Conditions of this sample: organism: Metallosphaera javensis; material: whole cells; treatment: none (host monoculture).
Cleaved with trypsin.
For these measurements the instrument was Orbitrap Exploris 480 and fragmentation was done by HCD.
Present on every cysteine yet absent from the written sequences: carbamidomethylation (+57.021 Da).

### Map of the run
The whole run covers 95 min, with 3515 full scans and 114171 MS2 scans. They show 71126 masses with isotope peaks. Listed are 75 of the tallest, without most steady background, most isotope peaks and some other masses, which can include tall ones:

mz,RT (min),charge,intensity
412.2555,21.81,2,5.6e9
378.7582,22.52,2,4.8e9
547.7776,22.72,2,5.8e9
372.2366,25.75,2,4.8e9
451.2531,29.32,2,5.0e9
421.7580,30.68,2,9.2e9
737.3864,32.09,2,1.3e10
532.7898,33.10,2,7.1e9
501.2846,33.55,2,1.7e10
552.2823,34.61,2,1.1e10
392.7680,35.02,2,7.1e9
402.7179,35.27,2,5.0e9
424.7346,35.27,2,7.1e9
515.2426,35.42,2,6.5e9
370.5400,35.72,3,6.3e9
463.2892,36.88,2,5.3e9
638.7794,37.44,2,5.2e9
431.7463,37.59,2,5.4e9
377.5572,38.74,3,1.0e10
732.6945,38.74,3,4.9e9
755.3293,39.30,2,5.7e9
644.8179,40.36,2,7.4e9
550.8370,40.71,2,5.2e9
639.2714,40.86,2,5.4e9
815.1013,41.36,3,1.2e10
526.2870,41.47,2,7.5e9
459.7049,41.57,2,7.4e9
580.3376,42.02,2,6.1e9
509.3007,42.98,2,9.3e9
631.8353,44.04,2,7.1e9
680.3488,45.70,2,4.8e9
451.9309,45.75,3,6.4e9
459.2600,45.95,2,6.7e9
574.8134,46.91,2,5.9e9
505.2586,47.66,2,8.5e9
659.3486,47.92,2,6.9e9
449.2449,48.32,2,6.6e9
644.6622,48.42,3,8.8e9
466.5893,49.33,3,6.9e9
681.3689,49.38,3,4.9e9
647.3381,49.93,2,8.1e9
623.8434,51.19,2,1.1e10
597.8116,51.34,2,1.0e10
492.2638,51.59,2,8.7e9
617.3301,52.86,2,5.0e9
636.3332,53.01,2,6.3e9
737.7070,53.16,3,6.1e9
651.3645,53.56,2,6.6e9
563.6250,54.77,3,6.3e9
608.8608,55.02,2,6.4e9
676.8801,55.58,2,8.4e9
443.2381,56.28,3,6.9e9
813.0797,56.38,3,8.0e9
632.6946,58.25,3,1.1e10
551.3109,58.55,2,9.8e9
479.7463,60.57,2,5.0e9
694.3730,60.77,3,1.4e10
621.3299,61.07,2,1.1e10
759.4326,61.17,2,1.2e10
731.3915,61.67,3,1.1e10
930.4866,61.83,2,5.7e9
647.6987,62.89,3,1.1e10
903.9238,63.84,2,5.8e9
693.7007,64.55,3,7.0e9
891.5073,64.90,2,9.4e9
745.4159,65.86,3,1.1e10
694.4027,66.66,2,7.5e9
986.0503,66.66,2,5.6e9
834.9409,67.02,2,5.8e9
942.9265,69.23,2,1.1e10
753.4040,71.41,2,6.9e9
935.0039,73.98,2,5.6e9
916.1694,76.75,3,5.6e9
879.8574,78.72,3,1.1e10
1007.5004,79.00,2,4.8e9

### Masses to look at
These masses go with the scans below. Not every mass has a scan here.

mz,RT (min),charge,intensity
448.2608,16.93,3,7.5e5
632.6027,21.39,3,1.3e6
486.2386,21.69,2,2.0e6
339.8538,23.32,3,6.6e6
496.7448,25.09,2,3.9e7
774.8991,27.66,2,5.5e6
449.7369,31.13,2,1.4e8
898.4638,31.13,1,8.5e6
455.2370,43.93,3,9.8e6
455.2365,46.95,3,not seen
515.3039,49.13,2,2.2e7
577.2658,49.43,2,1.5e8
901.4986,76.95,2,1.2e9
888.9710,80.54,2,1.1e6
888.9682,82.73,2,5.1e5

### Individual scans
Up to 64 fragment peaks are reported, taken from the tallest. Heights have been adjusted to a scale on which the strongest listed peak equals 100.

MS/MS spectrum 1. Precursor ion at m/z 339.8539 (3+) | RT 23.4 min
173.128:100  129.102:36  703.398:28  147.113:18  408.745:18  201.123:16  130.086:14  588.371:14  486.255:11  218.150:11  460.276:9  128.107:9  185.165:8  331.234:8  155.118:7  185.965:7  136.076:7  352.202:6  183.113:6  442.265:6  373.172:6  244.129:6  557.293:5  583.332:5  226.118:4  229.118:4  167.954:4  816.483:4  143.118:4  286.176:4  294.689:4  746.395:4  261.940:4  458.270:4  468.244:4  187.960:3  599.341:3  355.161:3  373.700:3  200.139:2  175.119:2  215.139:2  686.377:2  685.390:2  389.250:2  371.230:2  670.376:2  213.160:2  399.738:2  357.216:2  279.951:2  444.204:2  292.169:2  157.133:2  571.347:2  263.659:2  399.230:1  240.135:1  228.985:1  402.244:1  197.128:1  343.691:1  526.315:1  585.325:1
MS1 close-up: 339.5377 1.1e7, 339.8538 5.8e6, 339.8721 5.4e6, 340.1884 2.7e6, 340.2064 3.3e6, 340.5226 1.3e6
Peak labels: immonium Y (136.076); y1 (175.119); y4++ (263.659); y5++ (292.169); y6++ (373.700); y3 (389.250); y4 (526.315); y5 (583.332); y6 (746.395)
Likeliest peptide: TGLYGHTIR (confidence 90%)

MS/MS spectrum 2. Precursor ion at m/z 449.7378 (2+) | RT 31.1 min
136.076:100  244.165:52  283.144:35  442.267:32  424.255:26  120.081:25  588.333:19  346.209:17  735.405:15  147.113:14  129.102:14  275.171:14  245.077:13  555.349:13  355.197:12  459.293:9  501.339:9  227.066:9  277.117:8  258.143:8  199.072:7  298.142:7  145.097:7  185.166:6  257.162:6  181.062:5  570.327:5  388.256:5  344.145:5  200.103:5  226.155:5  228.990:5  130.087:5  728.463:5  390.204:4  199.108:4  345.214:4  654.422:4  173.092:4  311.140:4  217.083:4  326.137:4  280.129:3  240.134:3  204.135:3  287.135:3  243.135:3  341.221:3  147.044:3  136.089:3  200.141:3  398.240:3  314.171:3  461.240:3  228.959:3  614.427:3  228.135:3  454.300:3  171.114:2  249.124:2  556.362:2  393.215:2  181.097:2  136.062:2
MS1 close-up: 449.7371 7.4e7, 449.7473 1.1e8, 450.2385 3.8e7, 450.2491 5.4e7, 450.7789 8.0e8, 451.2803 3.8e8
Peak labels: immonium F (120.081); y1-H2O (129.102); y1-NH3 (130.087); immonium Y (136.076); y1 (147.113); int. AQ (200.103); int. EI (243.135); int. FE-CO (249.124); y2-H2O (257.162); y2-NH3 (258.143); y2 (275.171); int. FE (277.117); a2 (283.144); b2 (311.140); int. EIA (314.171); y3 (346.209); int. FEI (390.204); y4-NH3 (442.267); y4 (459.293); int. FEIA (461.240); y5-H2O (570.327); y5 (588.333); y6 (735.405)
Likeliest peptide: YFEIAQK (confidence 99%)

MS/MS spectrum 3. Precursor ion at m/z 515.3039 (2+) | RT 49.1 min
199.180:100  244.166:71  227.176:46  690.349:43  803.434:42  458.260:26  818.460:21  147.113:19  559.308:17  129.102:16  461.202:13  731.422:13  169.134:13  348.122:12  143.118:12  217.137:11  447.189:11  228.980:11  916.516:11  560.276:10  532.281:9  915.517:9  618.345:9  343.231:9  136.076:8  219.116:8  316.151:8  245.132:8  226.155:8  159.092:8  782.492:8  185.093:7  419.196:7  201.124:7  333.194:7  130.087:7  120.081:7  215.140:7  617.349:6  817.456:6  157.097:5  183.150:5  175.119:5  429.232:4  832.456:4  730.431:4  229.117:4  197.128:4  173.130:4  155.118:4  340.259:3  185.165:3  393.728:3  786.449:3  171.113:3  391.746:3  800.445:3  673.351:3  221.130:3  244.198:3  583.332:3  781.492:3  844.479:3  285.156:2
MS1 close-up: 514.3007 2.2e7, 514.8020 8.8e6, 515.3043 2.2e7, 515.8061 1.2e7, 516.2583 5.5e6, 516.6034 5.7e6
Peak labels: y1-H2O (129.102); y1-NH3 (130.087); y1 (147.113); int. VP-CO (169.134); int. VP (197.128); a2 (199.180); int. IM-CO (217.137); y2-H2O (226.155); b2 (227.176); y2 (244.166); int. IM (245.132); int. TDV (316.151); b3 (340.259); y3 (343.231); int. MTD (348.122); int. MTDV (447.189); y4 (458.260); y5 (559.308); y6 (690.349); b7 (786.449); y7 (803.434); y8 (916.516)
Likeliest peptide: LLIMTDVPK (confidence 99%)

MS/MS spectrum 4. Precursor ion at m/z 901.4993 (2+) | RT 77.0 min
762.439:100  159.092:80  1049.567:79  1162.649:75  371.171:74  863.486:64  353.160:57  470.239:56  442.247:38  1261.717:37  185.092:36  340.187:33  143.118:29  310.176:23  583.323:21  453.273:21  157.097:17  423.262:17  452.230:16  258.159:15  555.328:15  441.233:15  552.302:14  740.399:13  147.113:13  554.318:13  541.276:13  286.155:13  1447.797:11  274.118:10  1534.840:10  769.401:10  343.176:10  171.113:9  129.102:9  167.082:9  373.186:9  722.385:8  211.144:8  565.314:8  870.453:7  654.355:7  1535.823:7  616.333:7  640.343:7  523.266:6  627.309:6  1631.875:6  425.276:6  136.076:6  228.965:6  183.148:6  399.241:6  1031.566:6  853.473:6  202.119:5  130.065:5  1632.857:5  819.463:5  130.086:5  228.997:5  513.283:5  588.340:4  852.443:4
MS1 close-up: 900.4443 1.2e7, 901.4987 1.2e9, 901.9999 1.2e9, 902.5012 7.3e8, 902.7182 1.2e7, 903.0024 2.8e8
Peak labels: y1-H2O (129.102); y1-NH3 (130.086); immonium Y (136.076); a2 (143.118); y1 (147.113); int. PS-CO (157.097); immonium W (159.092); int. PS-H2O (167.082); b2 (171.113); int. PL-CO (183.148); int. PS (185.092); int. PL (211.144); int. WV-CO (258.159); int. SW (274.118); int. WV (286.155); y2 (310.176); int. PLE (340.187); int. PSW-H2O (353.160); int. PSW (371.171); int. SWV (373.186); int. WVL (399.241); y3 (423.262); int. TPLE (441.233); int. PLEI (453.273); int. VPSW (470.239); a5 (513.283); b5-H2O (523.266); b5 (541.276); y4 (552.302); int. PSWVL (583.323); int. PLEIY (616.333); b6 (640.343); y6 (762.439); int. PSWVLW (769.401); y7 (863.486); y8 (1049.567); y9 (1162.649); y10 (1261.717); y11 (1447.797); y12 (1534.840); y13 (1631.875)
Likeliest peptide: AVPSWVLWTPLEIYK (confidence 99%)

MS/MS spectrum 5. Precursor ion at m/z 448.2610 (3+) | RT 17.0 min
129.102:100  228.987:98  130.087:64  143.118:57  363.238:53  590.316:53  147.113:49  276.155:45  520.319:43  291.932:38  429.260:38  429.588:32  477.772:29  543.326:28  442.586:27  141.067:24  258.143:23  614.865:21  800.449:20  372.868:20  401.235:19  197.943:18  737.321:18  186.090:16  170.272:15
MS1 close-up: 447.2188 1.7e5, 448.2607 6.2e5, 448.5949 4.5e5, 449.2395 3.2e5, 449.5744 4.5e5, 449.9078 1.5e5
Peak labels: y1-H2O (129.102); y1-NH3 (130.087); y1 (147.113); b3 (186.090); y2-H2O (258.143); y2 (276.155); p-NH3+++ (442.586); b10++ (477.772); b6 (543.326); y5 (590.316); y11++ (614.865); y7 (800.449)
Likeliest peptide: GGASK[+14.0157]KPISNIEK (confidence 45%) or GGASKK[+14.0157]PISNIEK (confidence 45%)
The site of the modification is ambiguous.

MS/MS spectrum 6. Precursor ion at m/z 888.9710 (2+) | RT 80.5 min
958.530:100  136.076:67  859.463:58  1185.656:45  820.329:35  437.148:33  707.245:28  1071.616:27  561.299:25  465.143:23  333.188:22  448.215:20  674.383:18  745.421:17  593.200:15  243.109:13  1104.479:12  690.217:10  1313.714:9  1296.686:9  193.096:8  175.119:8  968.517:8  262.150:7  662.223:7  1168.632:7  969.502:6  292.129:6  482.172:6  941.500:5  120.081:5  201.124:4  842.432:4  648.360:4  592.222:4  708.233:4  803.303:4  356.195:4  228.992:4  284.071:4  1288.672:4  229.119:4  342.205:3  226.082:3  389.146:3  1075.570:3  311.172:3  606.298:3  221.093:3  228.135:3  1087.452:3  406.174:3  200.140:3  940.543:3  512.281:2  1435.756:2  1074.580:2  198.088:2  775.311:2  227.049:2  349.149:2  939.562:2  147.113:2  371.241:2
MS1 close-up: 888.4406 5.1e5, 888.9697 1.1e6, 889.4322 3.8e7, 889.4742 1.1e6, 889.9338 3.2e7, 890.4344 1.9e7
Peak labels: immonium F (120.081); y1 (175.119); a2 (201.124); b2 (229.119); y2 (262.150); y3 (333.188); b3 (342.205); y5 (606.298); y9 (1075.570); y11 (1288.672); y12 (1435.756)
Likeliest peptide: DLIFNVQELVSWASR (confidence 90%)

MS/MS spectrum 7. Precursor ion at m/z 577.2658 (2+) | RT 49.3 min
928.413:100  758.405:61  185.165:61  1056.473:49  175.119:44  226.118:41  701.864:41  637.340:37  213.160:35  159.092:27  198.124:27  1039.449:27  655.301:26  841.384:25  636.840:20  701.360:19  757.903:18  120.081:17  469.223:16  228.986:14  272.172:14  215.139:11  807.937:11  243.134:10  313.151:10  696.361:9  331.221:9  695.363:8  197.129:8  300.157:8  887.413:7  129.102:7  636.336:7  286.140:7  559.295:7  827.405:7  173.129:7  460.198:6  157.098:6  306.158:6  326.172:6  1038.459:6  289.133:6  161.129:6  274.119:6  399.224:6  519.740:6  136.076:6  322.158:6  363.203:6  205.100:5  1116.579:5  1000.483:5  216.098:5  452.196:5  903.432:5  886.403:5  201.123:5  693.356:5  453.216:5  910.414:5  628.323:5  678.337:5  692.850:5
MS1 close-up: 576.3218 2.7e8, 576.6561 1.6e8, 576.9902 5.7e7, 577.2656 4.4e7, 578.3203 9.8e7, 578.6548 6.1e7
Peak labels: immonium Y (136.076); immonium W (159.092); y1 (175.119); a2 (198.124); int. QS (216.098); b2 (226.118); int. SW (274.119); y2-NH3 (289.133); y2 (306.158); b3 (313.151); y3-NH3 (452.196); int. SWW (460.198); y3 (469.223); y7-H2O++ (519.740); y4 (655.301); y5 (841.384); y6 (928.413); y7-H2O (1038.459); y7-NH3 (1039.449); y7 (1056.473)
Likeliest peptide: PQSWWYMR (confidence 99%)

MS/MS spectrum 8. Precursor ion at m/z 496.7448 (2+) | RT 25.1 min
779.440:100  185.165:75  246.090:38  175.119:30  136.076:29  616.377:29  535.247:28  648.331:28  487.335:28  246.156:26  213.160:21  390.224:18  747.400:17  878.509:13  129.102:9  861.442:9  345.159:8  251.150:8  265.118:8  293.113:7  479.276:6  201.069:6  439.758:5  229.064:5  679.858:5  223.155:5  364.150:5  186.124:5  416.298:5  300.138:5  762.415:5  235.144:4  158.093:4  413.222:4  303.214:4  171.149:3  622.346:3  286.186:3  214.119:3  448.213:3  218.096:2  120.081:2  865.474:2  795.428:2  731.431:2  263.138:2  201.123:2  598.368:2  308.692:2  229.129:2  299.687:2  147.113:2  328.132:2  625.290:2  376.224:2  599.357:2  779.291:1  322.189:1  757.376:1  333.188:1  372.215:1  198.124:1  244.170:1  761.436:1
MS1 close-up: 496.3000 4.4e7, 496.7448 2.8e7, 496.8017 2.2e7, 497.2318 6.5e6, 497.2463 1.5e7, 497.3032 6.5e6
Peak labels: y1-NH3 (158.093); y1 (175.119); a2 (218.096); b2-NH3 (229.064); y2-NH3 (229.129); b2 (246.090); y2 (246.156); b3-NH3 (328.132); b3 (345.159); y4 (448.213); y5 (535.247); y6 (648.331); y7 (747.400); y8 (861.442)
Likeliest peptide: MNVISSDAR (confidence 99%)

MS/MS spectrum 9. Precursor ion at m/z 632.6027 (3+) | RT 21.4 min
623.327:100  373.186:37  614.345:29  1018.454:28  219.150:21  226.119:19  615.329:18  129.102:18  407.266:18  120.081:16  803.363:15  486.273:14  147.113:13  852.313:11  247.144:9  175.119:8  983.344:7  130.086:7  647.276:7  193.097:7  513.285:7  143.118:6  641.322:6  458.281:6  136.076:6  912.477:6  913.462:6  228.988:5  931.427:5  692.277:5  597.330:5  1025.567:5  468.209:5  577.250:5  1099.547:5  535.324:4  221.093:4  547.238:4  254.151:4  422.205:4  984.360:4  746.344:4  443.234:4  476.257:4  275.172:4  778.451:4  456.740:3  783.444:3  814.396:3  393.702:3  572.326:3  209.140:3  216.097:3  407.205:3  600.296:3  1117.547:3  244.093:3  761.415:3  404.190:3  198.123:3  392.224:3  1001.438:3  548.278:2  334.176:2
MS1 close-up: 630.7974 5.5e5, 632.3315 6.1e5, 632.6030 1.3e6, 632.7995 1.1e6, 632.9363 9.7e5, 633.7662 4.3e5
Peak labels: immonium Y (136.076); y1 (175.119); y5 (577.250); y6 (692.277); b8 (814.396); y7 (852.313); b9 (913.462); y8 (983.344)
Likeliest peptide: GDKGHVGYVMCDNCGAR (confidence 90%)

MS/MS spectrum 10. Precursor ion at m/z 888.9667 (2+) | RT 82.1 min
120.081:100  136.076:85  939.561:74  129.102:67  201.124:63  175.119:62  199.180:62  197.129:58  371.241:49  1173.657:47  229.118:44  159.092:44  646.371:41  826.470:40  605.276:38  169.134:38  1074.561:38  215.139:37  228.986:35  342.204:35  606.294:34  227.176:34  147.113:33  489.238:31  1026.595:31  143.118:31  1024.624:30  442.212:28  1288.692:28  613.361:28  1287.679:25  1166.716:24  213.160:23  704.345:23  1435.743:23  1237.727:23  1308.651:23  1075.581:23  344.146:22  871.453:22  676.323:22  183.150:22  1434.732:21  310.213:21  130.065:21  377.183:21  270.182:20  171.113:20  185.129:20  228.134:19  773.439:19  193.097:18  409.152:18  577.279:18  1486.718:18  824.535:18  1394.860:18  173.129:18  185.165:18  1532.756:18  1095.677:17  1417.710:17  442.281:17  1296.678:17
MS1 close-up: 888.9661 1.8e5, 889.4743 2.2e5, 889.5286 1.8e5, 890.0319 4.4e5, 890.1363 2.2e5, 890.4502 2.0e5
Same precursor as scan 6, but 2 min later. The peaks in common include scan 6's b2, b3, y1, y5 and y12.
Peak labels: immonium F (120.081); immonium W (159.092); y1 (175.119); a2 (201.124); b2 (229.118); b3 (342.204); y5 (606.294); y12-H2O (1417.710); y12 (1435.743)
Likeliest peptide: DLIFNVQELVSWASR (confidence 90%)

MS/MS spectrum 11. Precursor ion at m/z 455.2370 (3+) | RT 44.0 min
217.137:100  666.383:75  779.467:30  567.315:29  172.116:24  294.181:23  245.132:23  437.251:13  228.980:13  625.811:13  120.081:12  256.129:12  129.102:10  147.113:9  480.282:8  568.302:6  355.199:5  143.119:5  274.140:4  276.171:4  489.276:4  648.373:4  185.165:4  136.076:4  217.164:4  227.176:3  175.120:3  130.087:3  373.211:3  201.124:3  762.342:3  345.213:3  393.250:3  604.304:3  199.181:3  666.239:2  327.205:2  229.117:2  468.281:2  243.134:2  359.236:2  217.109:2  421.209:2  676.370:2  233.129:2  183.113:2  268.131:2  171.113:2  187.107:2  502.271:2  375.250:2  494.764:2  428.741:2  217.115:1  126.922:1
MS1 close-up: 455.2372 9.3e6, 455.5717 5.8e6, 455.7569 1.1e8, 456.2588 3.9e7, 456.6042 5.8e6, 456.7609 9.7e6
Peak labels: immonium F (120.081); y1 (175.120); a2 (201.124); b2 (229.117); y7-NH3++ (428.741); y7++ (437.251); y4 (489.276); y8++ (494.764); y9++ (568.302); b5 (604.304); y10++ (625.811)
Likeliest peptide: IDFDIRDSLNR (confidence 90%)
Probable second peptide in the scan: MLVSSVFK [z=2] - y1 (147.113); b2 (245.132); y2 (294.181); y3 (393.250); y4 (480.282); y5 (567.315); y6 (666.383); y7 (779.467)

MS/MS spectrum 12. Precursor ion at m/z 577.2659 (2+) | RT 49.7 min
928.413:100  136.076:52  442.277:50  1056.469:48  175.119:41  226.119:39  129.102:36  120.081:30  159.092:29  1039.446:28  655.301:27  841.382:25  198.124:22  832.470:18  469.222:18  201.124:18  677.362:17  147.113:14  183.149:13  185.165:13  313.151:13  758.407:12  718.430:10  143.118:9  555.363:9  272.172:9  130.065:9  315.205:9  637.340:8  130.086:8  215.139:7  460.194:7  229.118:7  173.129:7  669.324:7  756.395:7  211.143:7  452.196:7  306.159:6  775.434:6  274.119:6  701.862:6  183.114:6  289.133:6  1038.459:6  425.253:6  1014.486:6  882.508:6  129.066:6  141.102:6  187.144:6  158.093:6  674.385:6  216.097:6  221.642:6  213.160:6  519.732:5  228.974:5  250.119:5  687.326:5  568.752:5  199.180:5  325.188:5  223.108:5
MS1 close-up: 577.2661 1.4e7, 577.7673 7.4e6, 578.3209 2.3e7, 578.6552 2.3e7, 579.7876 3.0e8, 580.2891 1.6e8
The same precursor as scan 7 and at about the same time. Recurring here: that scan's b3, y1, y2, y3, y4, y5, y6 and y7.
Peak labels: immonium Y (136.076); y1-NH3 (158.093); immonium W (159.092); y1 (175.119); a2 (198.124); int. QS (216.097); b2 (226.119); int. SW (274.119); y2-NH3 (289.133); y2 (306.159); b3 (313.151); y3-NH3 (452.196); int. SWW (460.194); y3 (469.222); y7-H2O++ (519.732); p-NH3++ (568.752); y4 (655.301); y5 (841.382); y6 (928.413); y7-H2O (1038.459); y7-NH3 (1039.446); y7 (1056.469)
Likeliest peptide: PQSWWYMR (confidence 99%)

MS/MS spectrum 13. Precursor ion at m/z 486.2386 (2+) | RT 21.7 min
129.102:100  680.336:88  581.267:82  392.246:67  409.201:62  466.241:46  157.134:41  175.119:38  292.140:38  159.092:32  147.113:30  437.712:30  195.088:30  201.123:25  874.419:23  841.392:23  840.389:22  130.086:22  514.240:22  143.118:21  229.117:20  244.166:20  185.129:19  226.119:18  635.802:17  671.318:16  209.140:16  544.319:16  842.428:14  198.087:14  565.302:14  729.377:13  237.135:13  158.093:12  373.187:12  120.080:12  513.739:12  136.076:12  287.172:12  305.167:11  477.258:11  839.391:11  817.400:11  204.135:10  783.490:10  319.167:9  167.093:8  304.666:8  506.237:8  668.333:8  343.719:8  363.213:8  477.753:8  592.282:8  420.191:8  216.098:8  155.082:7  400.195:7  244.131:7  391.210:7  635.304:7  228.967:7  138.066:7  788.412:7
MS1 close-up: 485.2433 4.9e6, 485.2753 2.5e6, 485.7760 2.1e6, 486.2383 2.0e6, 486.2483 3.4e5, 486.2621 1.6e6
Peak labels: immonium F (120.080); b2 (155.082); y1-NH3 (158.093); y1 (175.119); b3 (292.140); a4 (363.213); b4 (391.210); y7-H2O++ (400.195); y7++ (409.201); y8++ (437.712); y4 (466.241); b5 (506.237); y5 (581.267); y6 (680.336); y7 (817.400); y8 (874.419)
Likeliest peptide: PGHVDFSGR (confidence 99%)

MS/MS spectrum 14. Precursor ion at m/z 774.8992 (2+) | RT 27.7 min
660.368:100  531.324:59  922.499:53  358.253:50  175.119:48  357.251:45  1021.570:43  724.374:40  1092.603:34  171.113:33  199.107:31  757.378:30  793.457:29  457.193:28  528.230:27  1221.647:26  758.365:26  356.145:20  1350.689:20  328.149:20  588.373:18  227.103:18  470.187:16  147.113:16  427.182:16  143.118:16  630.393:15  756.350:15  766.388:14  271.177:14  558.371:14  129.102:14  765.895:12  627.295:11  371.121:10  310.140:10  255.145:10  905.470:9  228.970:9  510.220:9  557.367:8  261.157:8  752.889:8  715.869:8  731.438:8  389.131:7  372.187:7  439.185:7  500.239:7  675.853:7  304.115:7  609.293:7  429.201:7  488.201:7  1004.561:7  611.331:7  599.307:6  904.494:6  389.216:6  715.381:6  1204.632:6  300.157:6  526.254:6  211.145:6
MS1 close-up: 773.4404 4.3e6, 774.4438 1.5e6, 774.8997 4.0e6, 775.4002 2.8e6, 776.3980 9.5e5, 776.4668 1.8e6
Peak labels: y1-H2O (129.102); y1 (147.113); a2 (171.113); b2 (199.107); int. PE (227.103); y2 (261.157); int. K[+14.0157]Q (271.177); a3 (300.157); b3-H2O (310.140); b3 (328.149); int. PEE (356.145); y3-NH3 (372.187); y3 (389.216); int. PEEA (427.182); a4 (429.201); b4-H2O (439.185); b4 (457.193); b5-H2O (510.220); int. PEEAV (526.254); b5 (528.230); y4 (531.324); a6 (599.307); b6-H2O (609.293); y10++ (611.331); b6 (627.295); y5 (630.393); y11++ (675.853); y12++ (724.374); p-H2O++ (765.895); p-NH3++ (766.388); y6 (793.457); y7-H2O (904.494); y7-NH3 (905.470); y7 (922.499); y8 (1021.570); y9 (1092.603); y10 (1221.647); y11 (1350.689)
Likeliest peptide: TPEEAVEYVK[+14.0157]QNK (confidence 90%)

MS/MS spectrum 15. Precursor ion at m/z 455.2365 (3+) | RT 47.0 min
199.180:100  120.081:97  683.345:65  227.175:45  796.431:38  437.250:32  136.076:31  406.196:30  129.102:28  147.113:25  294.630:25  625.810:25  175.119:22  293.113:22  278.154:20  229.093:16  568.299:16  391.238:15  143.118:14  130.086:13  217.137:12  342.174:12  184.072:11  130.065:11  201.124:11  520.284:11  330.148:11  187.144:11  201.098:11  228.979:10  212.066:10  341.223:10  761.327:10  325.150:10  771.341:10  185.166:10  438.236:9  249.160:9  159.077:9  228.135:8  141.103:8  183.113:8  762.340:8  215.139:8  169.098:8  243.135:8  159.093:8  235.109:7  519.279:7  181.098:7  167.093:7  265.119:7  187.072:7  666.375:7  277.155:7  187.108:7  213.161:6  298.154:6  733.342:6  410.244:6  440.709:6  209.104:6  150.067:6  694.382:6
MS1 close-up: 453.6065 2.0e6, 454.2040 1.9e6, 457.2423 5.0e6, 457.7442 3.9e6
The same precursor as scan 11, but 3 min later. Shared peaks include scan 11's y1, y7++, y9++ and y10++.
Peak labels: immonium F (120.081); y1 (175.119); a2 (201.124); y7++ (437.250); y9++ (568.299); y10++ (625.810)
Likeliest peptide: IDFDIRDSLNR (confidence 90%)
Probable second peptide in the scan: ILYELMK [z=2] - y1 (147.113); b2 (227.175); y2 (278.154); y3 (391.238); b4 (519.279); y4 (520.284); y5 (683.345); y6 (796.431)

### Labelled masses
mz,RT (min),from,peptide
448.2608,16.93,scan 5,GGASK[+14.0157]KPISNIEK (site uncertain)
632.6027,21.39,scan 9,GDKGHVGYVMCDNCGAR
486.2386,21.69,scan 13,PGHVDFSGR
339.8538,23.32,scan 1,TGLYGHTIR
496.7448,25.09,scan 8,MNVISSDAR
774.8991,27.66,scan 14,TPEEAVEYVK[+14.0157]QNK
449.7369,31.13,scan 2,YFEIAQK
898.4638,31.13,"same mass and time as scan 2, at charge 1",YFEIAQK
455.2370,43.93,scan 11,IDFDIRDSLNR
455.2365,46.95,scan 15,IDFDIRDSLNR
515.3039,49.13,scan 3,LLIMTDVPK
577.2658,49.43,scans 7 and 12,PQSWWYMR
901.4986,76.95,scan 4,AVPSWVLWTPLEIYK
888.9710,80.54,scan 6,DLIFNVQELVSWASR
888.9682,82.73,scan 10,DLIFNVQELVSWASR